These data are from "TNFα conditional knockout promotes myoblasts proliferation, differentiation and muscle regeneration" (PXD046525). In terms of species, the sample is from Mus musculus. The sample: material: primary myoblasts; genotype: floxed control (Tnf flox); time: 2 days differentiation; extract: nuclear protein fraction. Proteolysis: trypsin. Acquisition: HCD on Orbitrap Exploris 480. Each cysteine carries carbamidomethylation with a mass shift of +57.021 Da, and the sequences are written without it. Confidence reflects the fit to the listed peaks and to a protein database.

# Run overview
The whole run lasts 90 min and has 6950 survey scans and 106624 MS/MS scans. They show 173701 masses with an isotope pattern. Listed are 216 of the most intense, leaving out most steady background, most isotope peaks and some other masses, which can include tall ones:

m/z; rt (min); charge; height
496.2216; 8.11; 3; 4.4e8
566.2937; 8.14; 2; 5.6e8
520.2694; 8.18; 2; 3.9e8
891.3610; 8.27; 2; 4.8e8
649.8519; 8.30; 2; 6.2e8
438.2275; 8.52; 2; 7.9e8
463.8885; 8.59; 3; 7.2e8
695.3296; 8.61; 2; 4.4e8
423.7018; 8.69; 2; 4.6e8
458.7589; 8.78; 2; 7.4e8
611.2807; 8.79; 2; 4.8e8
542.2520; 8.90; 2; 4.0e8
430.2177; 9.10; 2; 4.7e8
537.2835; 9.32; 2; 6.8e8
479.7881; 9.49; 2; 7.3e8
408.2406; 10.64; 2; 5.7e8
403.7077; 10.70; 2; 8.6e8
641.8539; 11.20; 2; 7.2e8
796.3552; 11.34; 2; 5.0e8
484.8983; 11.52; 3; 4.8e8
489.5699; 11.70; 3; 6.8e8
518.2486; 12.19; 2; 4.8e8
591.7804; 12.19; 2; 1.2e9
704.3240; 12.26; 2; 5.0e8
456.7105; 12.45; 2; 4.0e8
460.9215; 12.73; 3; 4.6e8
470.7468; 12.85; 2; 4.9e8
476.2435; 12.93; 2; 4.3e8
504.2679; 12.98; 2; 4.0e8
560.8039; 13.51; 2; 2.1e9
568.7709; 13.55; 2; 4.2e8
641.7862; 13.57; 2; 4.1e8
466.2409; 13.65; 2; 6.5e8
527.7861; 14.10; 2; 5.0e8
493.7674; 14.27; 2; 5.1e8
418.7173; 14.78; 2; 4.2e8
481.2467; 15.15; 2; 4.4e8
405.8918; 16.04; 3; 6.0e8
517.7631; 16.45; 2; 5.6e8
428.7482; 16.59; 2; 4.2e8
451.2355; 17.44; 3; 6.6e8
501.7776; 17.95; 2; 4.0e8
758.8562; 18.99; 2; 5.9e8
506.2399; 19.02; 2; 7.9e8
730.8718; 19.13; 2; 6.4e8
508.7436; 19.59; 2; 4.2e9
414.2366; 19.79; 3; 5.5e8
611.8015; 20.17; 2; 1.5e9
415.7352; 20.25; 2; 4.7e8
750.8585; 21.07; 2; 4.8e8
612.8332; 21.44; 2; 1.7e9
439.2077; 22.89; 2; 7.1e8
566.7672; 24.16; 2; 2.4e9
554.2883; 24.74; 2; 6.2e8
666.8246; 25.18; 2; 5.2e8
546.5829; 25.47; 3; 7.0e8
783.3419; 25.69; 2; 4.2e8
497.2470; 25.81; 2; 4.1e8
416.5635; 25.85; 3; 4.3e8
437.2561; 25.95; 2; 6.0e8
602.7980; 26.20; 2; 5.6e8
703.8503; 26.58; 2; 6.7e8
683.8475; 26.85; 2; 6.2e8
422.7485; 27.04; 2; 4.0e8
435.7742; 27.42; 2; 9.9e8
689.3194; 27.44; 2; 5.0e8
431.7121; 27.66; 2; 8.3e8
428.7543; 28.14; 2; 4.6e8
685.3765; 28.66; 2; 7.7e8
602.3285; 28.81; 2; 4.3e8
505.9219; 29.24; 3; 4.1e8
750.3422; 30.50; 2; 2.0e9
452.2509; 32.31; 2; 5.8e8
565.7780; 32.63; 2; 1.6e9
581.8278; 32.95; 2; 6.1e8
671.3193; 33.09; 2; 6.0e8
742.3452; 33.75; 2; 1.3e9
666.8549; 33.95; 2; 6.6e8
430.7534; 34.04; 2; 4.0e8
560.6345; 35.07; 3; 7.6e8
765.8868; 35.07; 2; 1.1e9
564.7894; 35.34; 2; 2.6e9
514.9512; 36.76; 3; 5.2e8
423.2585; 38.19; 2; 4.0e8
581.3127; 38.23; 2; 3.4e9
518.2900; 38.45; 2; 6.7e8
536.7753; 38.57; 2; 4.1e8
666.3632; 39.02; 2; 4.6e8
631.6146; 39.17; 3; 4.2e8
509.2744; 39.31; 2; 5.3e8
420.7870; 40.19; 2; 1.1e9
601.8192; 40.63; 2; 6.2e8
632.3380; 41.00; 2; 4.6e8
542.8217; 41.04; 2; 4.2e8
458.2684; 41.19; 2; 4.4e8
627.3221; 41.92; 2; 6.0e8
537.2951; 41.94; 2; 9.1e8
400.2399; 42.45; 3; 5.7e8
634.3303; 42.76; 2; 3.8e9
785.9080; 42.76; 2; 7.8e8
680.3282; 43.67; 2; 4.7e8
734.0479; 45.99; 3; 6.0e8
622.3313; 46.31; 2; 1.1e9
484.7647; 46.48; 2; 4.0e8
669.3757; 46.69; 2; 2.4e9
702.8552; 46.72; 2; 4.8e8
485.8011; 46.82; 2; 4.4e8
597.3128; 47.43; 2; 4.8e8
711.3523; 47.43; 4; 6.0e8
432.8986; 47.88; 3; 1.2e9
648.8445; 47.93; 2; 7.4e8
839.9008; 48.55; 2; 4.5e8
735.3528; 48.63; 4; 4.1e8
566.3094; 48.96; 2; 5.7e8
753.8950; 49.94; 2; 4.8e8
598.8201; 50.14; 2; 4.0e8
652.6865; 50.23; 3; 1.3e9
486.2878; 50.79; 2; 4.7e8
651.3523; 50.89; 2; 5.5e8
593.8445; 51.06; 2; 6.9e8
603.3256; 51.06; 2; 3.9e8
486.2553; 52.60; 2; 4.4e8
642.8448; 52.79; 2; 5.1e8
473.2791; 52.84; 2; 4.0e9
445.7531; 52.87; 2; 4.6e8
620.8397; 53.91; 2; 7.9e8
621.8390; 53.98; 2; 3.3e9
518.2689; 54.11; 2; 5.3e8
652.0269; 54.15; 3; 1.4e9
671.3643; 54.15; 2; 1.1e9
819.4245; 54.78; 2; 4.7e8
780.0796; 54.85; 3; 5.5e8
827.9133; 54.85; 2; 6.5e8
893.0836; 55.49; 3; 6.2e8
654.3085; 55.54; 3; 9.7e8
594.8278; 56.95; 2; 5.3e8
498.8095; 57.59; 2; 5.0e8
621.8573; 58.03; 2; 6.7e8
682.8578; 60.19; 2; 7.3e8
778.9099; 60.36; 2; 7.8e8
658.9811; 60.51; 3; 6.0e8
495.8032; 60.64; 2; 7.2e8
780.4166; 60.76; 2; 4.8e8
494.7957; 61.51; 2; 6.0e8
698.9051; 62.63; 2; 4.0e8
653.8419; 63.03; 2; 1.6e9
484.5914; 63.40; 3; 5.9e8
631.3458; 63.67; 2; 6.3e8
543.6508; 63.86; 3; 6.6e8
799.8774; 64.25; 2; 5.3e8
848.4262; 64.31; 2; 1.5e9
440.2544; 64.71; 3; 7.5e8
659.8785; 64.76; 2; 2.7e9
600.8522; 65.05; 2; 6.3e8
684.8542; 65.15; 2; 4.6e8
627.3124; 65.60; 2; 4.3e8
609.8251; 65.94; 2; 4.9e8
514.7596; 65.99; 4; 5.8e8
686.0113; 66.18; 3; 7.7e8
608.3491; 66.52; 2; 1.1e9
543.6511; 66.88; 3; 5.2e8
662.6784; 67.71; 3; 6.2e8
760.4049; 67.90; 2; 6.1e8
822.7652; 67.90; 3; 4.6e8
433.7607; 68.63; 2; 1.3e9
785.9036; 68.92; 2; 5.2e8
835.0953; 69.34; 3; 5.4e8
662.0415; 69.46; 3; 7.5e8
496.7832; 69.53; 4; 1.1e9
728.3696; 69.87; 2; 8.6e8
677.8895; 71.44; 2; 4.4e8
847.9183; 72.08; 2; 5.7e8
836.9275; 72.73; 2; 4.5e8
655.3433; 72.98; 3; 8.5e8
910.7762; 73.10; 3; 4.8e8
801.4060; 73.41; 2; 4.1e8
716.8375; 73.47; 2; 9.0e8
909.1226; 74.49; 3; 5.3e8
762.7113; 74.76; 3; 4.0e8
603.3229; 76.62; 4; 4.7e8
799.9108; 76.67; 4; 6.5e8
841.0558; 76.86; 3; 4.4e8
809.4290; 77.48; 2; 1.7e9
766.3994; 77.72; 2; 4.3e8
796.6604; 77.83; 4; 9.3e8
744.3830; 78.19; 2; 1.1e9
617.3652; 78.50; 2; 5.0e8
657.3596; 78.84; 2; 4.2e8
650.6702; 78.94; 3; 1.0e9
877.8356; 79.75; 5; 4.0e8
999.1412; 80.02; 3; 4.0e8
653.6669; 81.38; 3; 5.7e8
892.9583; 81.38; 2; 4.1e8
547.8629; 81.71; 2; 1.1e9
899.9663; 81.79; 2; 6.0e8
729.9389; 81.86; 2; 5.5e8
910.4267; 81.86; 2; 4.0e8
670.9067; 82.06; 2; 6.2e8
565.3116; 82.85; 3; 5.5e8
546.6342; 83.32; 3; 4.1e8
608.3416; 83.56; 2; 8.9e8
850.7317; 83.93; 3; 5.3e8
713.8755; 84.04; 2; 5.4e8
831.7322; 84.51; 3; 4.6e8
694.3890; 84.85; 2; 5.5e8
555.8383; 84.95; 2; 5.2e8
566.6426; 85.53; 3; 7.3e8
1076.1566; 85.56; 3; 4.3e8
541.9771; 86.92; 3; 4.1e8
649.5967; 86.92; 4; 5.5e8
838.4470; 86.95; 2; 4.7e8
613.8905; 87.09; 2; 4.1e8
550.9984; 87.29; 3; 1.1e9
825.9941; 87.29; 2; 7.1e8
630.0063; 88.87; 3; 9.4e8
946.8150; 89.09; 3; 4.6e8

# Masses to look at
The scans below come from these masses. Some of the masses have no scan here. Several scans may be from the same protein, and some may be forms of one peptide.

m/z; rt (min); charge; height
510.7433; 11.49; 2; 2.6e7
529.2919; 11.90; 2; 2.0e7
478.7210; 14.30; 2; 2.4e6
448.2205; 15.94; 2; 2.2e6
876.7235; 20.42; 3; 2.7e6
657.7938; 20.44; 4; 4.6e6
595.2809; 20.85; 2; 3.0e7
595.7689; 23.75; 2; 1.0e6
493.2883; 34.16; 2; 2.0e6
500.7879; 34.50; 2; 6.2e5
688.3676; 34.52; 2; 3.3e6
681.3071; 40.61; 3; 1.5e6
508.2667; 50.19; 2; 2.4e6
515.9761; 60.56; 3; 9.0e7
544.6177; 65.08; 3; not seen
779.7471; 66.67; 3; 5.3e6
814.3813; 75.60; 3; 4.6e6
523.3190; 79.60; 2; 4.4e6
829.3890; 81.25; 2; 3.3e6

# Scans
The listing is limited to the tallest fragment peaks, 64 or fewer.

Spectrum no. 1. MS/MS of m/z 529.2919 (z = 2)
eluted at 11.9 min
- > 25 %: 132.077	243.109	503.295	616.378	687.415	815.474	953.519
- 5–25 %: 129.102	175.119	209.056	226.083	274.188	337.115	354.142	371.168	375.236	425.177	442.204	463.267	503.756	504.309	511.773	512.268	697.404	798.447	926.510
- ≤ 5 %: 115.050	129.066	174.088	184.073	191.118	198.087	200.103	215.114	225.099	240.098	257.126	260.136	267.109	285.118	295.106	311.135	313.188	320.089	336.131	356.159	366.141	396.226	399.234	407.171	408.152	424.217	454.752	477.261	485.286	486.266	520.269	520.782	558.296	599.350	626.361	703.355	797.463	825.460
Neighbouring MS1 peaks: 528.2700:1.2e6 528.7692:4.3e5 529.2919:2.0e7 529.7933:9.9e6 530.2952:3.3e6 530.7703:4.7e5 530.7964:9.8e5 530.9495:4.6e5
Match: NQQAIQTVR
Assignment confidence: 99%
Explained peaks: 175.119 -> y1, 274.188 -> y2, 375.236 -> y3, 503.295 -> y4, 616.378 -> y5, 687.415 -> y6, 815.474 -> y7, 243.109 -> b2, 371.168 -> b3, 442.204 -> b4, 485.286 -> y4-H2O, 486.266 -> y4-NH3, 599.350 -> y5-NH3, 797.463 -> y7-H2O, 798.447 -> y7-NH3, 399.234 -> y7-H2O²⁺, 926.510 -> y8-NH3, 463.267 -> y8-H2O²⁺, 225.099 -> b2-H2O, 226.083 -> b2-NH3, 354.142 -> b3-NH3, 425.177 -> b4-NH3, 215.114 -> a2, 520.782 -> precursor-NH3²⁺, 200.103 -> int QA, 257.126 -> int QQ, 313.188 -> int QAI

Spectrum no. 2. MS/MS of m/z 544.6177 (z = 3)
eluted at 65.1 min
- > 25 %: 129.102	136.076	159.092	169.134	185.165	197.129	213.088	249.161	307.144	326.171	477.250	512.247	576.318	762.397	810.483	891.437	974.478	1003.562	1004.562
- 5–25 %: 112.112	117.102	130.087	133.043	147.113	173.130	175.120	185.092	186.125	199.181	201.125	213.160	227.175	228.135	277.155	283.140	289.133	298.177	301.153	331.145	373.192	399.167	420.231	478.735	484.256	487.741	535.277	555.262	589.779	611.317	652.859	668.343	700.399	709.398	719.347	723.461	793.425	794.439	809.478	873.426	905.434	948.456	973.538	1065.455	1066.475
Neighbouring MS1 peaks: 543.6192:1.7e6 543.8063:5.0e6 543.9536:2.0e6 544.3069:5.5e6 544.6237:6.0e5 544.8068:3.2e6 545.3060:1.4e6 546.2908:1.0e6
Match: VQLLLCWYQSHGK
Assignment confidence: 90%
Explained peaks: 147.113 -> y1, 719.347 -> y6, 905.434 -> y7, 1065.455 -> y8, 589.779 -> y9²⁺, 228.135 -> b2, 129.102 -> y1-H2O, 130.087 -> y1-NH3, 186.125 -> y2-H2O, 709.398 -> b6-H2O, 133.043 -> imm. C(cam), 136.076 -> imm. Y, 159.092 -> imm. W

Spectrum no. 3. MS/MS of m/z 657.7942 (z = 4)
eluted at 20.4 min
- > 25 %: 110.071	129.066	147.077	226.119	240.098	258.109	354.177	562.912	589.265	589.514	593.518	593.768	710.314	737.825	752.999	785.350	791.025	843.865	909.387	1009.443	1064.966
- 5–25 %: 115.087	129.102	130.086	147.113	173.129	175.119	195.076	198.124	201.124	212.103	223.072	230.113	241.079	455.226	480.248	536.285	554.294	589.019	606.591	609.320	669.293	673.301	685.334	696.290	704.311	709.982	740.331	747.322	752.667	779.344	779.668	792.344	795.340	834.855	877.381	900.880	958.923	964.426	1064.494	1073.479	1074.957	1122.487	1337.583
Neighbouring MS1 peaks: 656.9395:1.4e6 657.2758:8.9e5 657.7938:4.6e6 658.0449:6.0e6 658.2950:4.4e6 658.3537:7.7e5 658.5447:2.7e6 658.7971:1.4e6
Match: EQPQQTVMPDHSQSASHMETTMK
Assignment confidence: 99%
Explained peaks: 147.113 -> y1, 480.248 -> y4, 740.331 -> y6, 877.381 -> y7, 964.426 -> y8, 1122.487 -> y10, 1337.583 -> y12, 669.293 -> y12²⁺, 737.825 -> y13²⁺, 795.340 -> y14²⁺, 843.865 -> y15²⁺, 562.912 -> y15³⁺, 909.387 -> y16²⁺, 606.591 -> y16³⁺, 958.923 -> y17²⁺, 1009.443 -> y18²⁺, 673.301 -> y18³⁺, 1073.479 -> y19²⁺, 791.025 -> y21³⁺, 593.518 -> y21⁴⁺, 258.109 -> b2, 1074.957 -> b19²⁺, 129.102 -> y1-H2O, 130.086 -> y1-NH3, 834.855 -> y15-H2O²⁺, 900.880 -> y16-NH3²⁺, 1064.966 -> y19-NH3²⁺, 240.098 -> b2-H2O, 241.079 -> b2-NH3, 230.113 -> a2, 173.129 -> int TV-CO, 198.124 -> int QP-CO, 201.124 -> int TV, 226.119 -> int QP, 354.177 -> int QPQ, 455.226 -> int PQQT, 554.294 -> int PQQTV, 685.334 -> int PQQTVM, 110.071 -> imm. H, 593.768 -> y21⁴⁺+i

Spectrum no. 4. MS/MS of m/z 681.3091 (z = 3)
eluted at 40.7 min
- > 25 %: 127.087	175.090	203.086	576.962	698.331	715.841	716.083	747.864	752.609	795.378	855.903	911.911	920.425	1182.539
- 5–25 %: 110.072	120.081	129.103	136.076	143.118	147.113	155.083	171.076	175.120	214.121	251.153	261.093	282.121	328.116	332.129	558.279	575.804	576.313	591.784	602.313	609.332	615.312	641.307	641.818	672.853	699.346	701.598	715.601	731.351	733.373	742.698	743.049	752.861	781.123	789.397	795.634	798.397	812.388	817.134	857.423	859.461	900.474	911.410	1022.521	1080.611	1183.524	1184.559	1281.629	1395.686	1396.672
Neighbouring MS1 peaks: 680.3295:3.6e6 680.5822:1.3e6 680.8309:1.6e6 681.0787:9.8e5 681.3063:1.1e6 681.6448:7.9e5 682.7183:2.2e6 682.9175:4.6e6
Match: AMESEVNVCYKELCGPR
Assignment confidence: 99%
Explained peaks: 175.120 -> y1, 602.313 -> y5, 731.351 -> y6, 859.461 -> y7, 1022.521 -> y8, 1182.539 -> y9, 591.784 -> y9²⁺, 1281.629 -> y10, 641.307 -> y10²⁺, 698.331 -> y11²⁺, 747.864 -> y12²⁺, 812.388 -> y13²⁺, 855.903 -> y14²⁺, 920.425 -> y15²⁺, 203.086 -> b2, 332.129 -> b3, 911.410 -> y15-H2O²⁺, 911.911 -> y15-NH3²⁺, 175.090 -> a2, 127.087 -> int GP-CO, 155.083 -> int GP, 214.121 -> int VN, 261.093 -> int ME, 136.076 -> imm. Y

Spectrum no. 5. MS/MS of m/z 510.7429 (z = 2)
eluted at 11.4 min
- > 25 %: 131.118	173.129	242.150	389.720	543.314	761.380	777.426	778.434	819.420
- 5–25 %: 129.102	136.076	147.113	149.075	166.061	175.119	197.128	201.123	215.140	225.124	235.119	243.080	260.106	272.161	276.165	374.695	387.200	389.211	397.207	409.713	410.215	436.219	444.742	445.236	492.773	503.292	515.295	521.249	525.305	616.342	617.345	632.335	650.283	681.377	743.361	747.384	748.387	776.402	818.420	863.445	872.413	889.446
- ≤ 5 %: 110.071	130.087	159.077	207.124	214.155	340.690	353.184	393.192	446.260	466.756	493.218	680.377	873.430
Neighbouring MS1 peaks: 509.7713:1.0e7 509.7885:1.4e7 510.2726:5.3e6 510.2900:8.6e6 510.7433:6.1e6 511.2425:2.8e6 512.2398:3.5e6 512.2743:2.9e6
Match: MQEEEARK
Assignment confidence: 75%
Other contenders: MQEENITR (confidence 15%)
Explained peaks, taking the likeliest candidate: 147.113 -> y1, 503.292 -> y4, 632.335 -> y5, 761.380 -> y6, 889.446 -> y7, 260.106 -> b2, 129.102 -> y1-H2O, 130.087 -> y1-NH3, 743.361 -> y6-H2O, 872.413 -> y7-NH3, 436.219 -> y7-H2O²⁺, 243.080 -> b2-NH3
Probable co-eluting peptide: SLAMTKPDR [z=2] - 175.119 -> y1, 201.123 -> b2, 272.161 -> b3, 387.200 -> y3, 515.295 -> y4, 616.342 -> y5, 747.384 -> y6, 818.420 -> y7

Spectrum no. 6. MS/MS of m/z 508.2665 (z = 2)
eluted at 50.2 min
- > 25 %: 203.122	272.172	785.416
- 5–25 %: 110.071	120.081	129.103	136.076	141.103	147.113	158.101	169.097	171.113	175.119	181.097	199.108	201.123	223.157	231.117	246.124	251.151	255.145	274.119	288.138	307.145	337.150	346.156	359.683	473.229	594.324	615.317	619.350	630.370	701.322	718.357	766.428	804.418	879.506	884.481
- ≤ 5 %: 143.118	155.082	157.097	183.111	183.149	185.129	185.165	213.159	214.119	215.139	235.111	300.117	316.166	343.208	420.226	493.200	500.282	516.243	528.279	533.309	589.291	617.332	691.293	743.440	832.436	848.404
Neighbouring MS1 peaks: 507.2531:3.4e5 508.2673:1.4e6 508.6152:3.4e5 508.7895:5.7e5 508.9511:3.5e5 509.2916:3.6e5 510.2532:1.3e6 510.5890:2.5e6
Match: MVGLDIDPR
Assignment confidence: 99%
Explained peaks: 175.119 -> y1, 272.172 -> y2, 500.282 -> y4, 615.317 -> y5, 785.416 -> y7, 884.481 -> y8, 231.117 -> b2, 288.138 -> b3, 516.243 -> b5, 255.145 -> y2-NH3, 203.122 -> a2, 129.103 -> int VG-CO, 143.118 -> int GL-CO, 157.097 -> int VG, 171.113 -> int GL

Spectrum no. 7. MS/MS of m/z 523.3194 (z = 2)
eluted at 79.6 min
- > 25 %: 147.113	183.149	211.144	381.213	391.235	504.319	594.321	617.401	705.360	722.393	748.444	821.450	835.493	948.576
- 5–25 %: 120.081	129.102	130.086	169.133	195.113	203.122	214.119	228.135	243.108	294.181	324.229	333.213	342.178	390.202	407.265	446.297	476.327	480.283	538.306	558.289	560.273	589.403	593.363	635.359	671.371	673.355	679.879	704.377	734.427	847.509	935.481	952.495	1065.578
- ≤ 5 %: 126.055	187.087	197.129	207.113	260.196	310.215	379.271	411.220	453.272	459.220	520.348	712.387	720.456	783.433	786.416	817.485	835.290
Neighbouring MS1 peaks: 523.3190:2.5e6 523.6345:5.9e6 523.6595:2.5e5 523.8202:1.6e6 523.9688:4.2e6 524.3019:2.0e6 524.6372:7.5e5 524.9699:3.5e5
Match: PLLEFLSVK
Assignment confidence: 99%
Explained peaks: 147.113 -> y1, 333.213 -> y3, 446.297 -> y4, 593.363 -> y5, 835.493 -> y7, 948.576 -> y8, 211.144 -> b2, 324.229 -> b3, 453.272 -> b4, 129.102 -> y1-H2O, 130.086 -> y1-NH3, 817.485 -> y7-H2O, 183.149 -> a2, 390.202 -> int LEF, 120.081 -> imm. F

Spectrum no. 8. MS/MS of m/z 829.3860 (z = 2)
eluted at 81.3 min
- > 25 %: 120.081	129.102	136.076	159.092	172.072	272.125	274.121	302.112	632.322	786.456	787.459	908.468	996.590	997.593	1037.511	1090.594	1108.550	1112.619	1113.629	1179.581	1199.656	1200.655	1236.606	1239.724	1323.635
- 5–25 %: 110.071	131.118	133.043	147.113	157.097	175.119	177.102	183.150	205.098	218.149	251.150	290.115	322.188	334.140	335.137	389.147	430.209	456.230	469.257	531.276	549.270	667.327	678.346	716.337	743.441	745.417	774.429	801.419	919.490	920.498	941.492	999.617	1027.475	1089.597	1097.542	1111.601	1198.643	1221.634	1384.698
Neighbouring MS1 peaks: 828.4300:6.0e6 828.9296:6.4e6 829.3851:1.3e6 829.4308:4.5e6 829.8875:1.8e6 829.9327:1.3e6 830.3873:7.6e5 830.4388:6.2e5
Match: GNYSGAAEYLYFFR
Assignment confidence: 99%
Explained peaks: 175.119 -> y1, 322.188 -> y2, 469.257 -> y3, 632.322 -> y4, 908.468 -> y6, 1037.511 -> y7, 1108.550 -> y8, 1179.581 -> y9, 1236.606 -> y10, 1323.635 -> y11, 172.072 -> b2, 335.137 -> b3, 272.125 -> int AAE, 120.081 -> imm. F, 136.076 -> imm. Y

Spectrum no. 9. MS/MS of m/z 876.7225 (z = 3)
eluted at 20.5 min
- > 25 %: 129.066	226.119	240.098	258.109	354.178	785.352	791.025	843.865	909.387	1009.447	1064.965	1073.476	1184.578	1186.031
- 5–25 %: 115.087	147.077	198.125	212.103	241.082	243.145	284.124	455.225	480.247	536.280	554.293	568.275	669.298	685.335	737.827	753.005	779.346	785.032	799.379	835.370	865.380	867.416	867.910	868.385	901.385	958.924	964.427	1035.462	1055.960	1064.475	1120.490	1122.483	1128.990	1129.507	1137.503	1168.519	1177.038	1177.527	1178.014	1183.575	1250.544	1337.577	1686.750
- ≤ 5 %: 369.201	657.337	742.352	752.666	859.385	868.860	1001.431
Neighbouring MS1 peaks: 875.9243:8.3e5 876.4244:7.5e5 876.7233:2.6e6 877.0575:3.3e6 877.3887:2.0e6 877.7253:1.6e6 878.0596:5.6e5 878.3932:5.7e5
The same neutral mass as scan 3, at another charge and at about the same time. Shared peaks include that scan's y12²⁺, y13²⁺, y15²⁺, y16²⁺, y17²⁺, y18²⁺, y19²⁺ and y21³⁺.
Match: EQPQQTVMPDHSQSASHMETTMK
Assignment confidence: 99%
Explained peaks: 480.247 -> y4, 964.427 -> y8, 1035.462 -> y9, 1122.483 -> y10, 1250.544 -> y11, 1337.577 -> y12, 669.298 -> y12²⁺, 737.827 -> y13²⁺, 843.865 -> y15²⁺, 909.387 -> y16²⁺, 958.924 -> y17²⁺, 1009.447 -> y18²⁺, 1073.476 -> y19²⁺, 1137.503 -> y20²⁺, 1186.031 -> y21²⁺, 791.025 -> y21³⁺, 258.109 -> b2, 859.385 -> y7-H2O, 1064.475 -> y19-H2O²⁺, 1064.965 -> y19-NH3²⁺, 1128.990 -> y20-NH3²⁺, 1177.038 -> y21-H2O²⁺, 1177.527 -> y21-NH3²⁺, 240.098 -> b2-H2O, 241.082 -> b2-NH3, 1001.431 -> b18-H2O²⁺, 198.125 -> int QP-CO, 226.119 -> int QP, 354.178 -> int QPQ, 455.225 -> int PQQT, 554.293 -> int PQQTV, 685.335 -> int PQQTVM

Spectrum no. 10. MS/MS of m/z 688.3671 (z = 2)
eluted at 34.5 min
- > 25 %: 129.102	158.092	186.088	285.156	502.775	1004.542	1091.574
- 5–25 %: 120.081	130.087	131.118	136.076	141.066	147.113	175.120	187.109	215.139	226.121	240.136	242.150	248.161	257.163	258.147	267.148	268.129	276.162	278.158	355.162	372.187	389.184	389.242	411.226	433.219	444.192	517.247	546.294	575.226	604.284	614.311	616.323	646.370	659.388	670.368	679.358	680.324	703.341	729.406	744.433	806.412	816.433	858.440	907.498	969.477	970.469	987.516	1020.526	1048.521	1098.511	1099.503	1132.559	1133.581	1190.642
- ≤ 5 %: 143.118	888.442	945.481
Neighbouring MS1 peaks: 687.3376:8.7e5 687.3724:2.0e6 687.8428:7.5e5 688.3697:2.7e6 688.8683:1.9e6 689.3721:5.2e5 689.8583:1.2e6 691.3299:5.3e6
Match: NAVSPYQQVIEK
Assignment confidence: 99%
Explained peaks: 147.113 -> y1, 389.242 -> y3, 744.433 -> y6, 907.498 -> y7, 1004.542 -> y8, 502.775 -> y8²⁺, 1091.574 -> y9, 546.294 -> y9²⁺, 1190.642 -> y10, 186.088 -> b2, 285.156 -> b3, 372.187 -> b4, 129.102 -> y1-H2O, 130.087 -> y1-NH3, 258.147 -> y2-H2O, 987.516 -> y8-NH3, 267.148 -> b3-H2O, 268.129 -> b3-NH3, 355.162 -> b4-NH3, 969.477 -> b9-H2O, 970.469 -> b9-NH3, 158.092 -> a2, 257.163 -> a3, 679.358 -> precursor-H2O²⁺, 187.109 -> int VS, 389.184 -> int PYQ, 136.076 -> imm. Y

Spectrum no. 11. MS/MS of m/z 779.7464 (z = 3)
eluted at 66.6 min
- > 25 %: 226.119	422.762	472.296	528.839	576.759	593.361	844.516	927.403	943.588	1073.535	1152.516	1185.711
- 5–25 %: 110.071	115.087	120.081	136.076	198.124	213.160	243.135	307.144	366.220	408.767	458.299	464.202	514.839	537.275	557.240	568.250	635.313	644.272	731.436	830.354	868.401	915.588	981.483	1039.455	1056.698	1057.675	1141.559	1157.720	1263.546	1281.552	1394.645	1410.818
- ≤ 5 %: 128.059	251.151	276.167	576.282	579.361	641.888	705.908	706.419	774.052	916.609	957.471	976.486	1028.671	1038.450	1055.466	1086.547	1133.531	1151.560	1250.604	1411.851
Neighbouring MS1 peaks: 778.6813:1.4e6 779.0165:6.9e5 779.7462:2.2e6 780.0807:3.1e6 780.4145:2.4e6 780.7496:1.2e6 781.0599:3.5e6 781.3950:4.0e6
Match: HLRPGGILVLEPQPWSSYCK
Assignment confidence: 99%
Explained peaks: 307.144 -> y2, 557.240 -> y4, 644.272 -> y5, 830.354 -> y6, 927.403 -> y7, 464.202 -> y7²⁺, 1055.466 -> y8, 1152.516 -> y9, 576.759 -> y9²⁺, 1281.552 -> y10, 1394.645 -> y11, 251.151 -> b2, 731.436 -> b7, 366.220 -> b7²⁺, 844.516 -> b8, 422.762 -> b8²⁺, 943.588 -> b9, 472.296 -> b9²⁺, 528.839 -> b10²⁺, 1185.711 -> b11, 593.361 -> b11²⁺, 641.888 -> b12²⁺, 1410.818 -> b13, 705.908 -> b13²⁺, 568.250 -> y9-NH3²⁺, 1263.546 -> y10-H2O, 957.471 -> y17-NH3²⁺, 915.588 -> a9, 1157.720 -> a11, 198.124 -> int PQ-CO, 213.160 -> int LV, 226.119 -> int PQ, 243.135 -> int LE, 110.071 -> imm. H, 136.076 -> imm. Y

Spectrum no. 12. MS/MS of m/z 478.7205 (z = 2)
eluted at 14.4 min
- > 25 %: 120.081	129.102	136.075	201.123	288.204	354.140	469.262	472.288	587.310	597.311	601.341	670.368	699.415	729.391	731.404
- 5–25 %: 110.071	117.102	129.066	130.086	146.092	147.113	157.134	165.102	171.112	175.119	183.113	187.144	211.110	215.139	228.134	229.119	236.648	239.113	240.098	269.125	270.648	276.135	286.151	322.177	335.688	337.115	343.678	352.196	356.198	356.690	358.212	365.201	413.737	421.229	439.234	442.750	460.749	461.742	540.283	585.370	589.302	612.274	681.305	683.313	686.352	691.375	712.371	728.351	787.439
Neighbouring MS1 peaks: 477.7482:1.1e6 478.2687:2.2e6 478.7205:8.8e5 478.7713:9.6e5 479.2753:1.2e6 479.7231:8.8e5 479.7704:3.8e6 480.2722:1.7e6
Match: FQAATMCK
Assignment confidence: 85%
Explained peaks: 147.113 -> y1, 681.305 -> y6, 276.135 -> b2, 129.102 -> y1-H2O, 130.086 -> y1-NH3, 120.081 -> imm. F

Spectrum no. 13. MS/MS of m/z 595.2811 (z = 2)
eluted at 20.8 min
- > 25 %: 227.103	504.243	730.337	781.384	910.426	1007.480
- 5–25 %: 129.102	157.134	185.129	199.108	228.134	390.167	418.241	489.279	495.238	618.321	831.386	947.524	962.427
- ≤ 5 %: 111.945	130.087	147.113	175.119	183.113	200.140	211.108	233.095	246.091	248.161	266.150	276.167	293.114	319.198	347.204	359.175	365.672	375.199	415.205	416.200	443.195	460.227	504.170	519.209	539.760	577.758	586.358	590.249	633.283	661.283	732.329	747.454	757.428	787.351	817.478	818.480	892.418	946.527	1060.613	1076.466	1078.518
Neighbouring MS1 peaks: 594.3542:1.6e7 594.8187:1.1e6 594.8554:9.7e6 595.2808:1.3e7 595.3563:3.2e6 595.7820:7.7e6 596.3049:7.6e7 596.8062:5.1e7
Match: LNMTPEEAER
Assignment confidence: 99%
Explained peaks: 175.119 -> y1, 375.199 -> y3, 504.243 -> y4, 633.283 -> y5, 730.337 -> y6, 365.672 -> y6²⁺, 831.386 -> y7, 416.200 -> y7²⁺, 962.427 -> y8, 1076.466 -> y9, 228.134 -> b2, 359.175 -> b3, 460.227 -> b4, 211.108 -> b2-NH3, 443.195 -> b4-NH3, 200.140 -> a2

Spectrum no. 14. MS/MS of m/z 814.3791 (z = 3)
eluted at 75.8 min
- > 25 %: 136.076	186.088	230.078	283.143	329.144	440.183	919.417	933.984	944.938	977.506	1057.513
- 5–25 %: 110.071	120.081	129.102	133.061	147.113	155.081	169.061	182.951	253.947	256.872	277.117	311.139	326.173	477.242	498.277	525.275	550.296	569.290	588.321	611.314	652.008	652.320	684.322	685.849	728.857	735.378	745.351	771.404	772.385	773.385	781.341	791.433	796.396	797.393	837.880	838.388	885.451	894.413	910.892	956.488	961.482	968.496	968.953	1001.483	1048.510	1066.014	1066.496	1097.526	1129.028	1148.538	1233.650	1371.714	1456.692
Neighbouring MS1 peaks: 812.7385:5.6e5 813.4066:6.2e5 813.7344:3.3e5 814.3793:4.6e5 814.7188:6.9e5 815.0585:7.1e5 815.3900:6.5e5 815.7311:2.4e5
Match: GQYGVVYLCDNWGGHFPCALK
Assignment confidence: 90%
Explained peaks: 147.113 -> y1, 588.321 -> y5, 781.341 -> y13²⁺, 837.880 -> y14²⁺, 919.417 -> y15²⁺, 968.953 -> y16²⁺, 186.088 -> b2, 129.102 -> y1-H2O, 910.892 -> y15-NH3²⁺, 169.061 -> b2-NH3, 110.071 -> imm. H, 120.081 -> imm. F, 136.076 -> imm. Y, 838.388 -> y14²⁺+i

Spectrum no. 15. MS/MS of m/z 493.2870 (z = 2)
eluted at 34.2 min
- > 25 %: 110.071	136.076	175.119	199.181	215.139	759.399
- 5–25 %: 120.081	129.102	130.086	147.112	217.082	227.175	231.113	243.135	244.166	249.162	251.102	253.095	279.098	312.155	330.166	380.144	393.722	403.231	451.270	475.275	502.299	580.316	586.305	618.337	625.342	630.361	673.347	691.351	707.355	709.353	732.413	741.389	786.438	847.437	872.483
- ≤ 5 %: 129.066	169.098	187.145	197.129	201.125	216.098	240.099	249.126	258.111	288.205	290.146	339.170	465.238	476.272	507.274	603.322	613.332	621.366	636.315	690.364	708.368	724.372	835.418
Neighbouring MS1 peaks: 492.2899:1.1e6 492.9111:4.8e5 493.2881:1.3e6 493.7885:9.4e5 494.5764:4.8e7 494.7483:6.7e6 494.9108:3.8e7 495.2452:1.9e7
Match: IIEQVLDR
Assignment confidence: 99%
Explained peaks: 175.119 -> y1, 290.146 -> y2, 403.231 -> y3, 502.299 -> y4, 630.361 -> y5, 759.399 -> y6, 872.483 -> y7, 227.175 -> b2, 613.332 -> y5-NH3, 741.389 -> y6-H2O, 199.181 -> a2

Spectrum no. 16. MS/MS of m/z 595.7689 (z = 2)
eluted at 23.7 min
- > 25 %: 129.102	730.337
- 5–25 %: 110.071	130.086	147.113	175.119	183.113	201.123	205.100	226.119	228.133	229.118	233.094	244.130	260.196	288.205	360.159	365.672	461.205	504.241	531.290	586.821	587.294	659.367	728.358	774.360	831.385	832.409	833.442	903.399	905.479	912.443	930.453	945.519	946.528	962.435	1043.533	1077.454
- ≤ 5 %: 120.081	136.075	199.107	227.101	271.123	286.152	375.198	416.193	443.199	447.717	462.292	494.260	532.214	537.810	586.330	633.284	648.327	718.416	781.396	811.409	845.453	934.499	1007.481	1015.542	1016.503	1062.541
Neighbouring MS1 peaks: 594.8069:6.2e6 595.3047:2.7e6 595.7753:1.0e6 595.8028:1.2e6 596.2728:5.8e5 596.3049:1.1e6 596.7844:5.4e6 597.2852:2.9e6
Relative to scan 13, this peptide measures about 0.98 Da heavier. The peaks in common include that scan's y1, y3, y4, y5, y6, y6²⁺, y7 and y7²⁺. Moved by the same mass: scan 13's b3 to 360.159, b4 to 461.205, y9 to 1077.454.
Match: LN(deam)MTPEEAER
Assignment confidence: 90%
Explained peaks: 175.119 -> y1, 375.198 -> y3, 504.241 -> y4, 633.284 -> y5, 730.337 -> y6, 365.672 -> y6²⁺, 831.385 -> y7, 416.193 -> y7²⁺, 1077.454 -> y9, 229.118 -> b2, 360.159 -> b3, 461.205 -> b4, 286.152 -> y2-H2O, 443.199 -> b4-H2O, 201.123 -> a2, 199.107 -> int TP, 205.100 -> int MT-CO, 227.101 -> int PE, 233.094 -> int MT

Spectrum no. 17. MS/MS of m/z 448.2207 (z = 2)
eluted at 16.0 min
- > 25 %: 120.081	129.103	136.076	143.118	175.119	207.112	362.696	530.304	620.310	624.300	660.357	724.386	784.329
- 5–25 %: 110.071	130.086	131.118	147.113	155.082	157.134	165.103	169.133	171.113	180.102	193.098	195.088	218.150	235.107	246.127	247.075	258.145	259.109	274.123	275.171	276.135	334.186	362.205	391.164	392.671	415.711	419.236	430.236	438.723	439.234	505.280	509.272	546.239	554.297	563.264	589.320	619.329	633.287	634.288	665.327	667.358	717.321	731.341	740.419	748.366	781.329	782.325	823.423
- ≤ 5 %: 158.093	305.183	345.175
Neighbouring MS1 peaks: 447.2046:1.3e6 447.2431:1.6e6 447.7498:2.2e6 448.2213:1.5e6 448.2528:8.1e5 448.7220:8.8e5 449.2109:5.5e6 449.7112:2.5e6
Match: FQDMVQK
Assignment confidence: 99%
Explained peaks: 147.113 -> y1, 275.171 -> y2, 505.280 -> y4, 620.310 -> y5, 748.366 -> y6, 276.135 -> b2, 391.164 -> b3, 129.103 -> y1-H2O, 130.086 -> y1-NH3, 258.145 -> y2-NH3, 731.341 -> y6-NH3, 259.109 -> b2-NH3, 120.081 -> imm. F
Probable co-eluting peptide: LCDFGSAK [z=2] - 218.150 -> y2, 274.123 -> b2, 305.183 -> y3, 362.205 -> y4, 509.272 -> y5, 624.300 -> y6, 784.329 -> y7

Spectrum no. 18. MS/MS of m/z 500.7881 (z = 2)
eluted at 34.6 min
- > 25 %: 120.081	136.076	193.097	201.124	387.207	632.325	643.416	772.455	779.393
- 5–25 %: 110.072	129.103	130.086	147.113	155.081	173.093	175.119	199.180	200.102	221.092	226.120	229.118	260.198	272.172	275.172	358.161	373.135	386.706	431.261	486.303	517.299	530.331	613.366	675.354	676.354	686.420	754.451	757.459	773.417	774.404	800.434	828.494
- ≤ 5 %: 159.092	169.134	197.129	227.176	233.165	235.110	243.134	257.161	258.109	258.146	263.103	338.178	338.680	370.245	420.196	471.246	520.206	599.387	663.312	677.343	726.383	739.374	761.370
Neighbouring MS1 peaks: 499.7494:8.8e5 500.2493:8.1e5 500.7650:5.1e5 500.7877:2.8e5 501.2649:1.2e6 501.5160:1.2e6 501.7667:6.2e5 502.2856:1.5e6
Match: LDEVVGLQK
Assignment confidence: 60%
Explained peaks: 147.113 -> y1, 275.172 -> y2, 643.416 -> y6, 772.455 -> y7, 229.118 -> b2, 358.161 -> b3, 129.103 -> y1-H2O, 130.086 -> y1-NH3, 257.161 -> y2-H2O, 258.146 -> y2-NH3, 370.245 -> y3-H2O, 754.451 -> y7-H2O, 201.124 -> a2

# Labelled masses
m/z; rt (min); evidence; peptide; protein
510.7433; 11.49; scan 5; MQEEEARK (uncertain); -
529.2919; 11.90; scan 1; NQQAIQTVR; Phlda3
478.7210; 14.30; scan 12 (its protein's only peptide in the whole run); FQAATMCK; Dcun1d3 (rests on one peptide)
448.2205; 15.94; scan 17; FQDMVQK; Fas
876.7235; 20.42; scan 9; EQPQQTVMPDHSQSASHMETTMK; Thoc5
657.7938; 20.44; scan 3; EQPQQTVMPDHSQSASHMETTMK; Thoc5
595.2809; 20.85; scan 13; LNMTPEEAER; Eif3e
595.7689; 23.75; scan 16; LN(deam)MTPEEAER; Eif3e
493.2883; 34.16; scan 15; IIEQVLDR; Vps33b
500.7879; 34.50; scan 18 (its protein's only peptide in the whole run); LDEVVGLQK (uncertain); Tcp10c, if the peptide is right (rests on one peptide)
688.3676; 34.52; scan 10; NAVSPYQQVIEK; Eif3e
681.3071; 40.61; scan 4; AMESEVNVCYKELCGPR; Thoc5
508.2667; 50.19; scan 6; MVGLDIDPR; Mepce
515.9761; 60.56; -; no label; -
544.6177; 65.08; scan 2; VQLLLCWYQSHGK; Fas
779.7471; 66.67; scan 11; HLRPGGILVLEPQPWSSYCK; Mepce
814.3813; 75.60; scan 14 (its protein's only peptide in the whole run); GQYGVVYLCDNWGGHFPCALK; Dstyk (rests on one peptide)
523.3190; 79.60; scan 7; PLLEFLSVK; Eif3e
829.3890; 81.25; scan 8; GNYSGAAEYLYFFR; Eif3e

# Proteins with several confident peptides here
- Scans 2 and 17: 2 peptides of Tumor necrosis factor receptor superfamily member 6 (Fas, P25446). These scans cover residues 267-279 and 302-308 of its 327 residues.
- Scans 3, 4 and 9: 2 peptides of THO complex subunit 5 homolog (Thoc5, Q8BKT7). These scans cover residues 455-477 and 600-616 of its 683 residues.
- Scans 6 and 11: 2 peptides of 7SK snRNA methylphosphate capping enzyme (Mepce, Q8K3A9). These scans cover residues 447-455 and 583-602 of its 666 residues.
- Scans 7, 8, 10, 13 and 16: 4 peptides of Eukaryotic translation initiation factor 3 subunit E (Eif3e, P60229). These scans cover residues 21-29, 142-155, 360-369 and 396-407 of its 445 residues.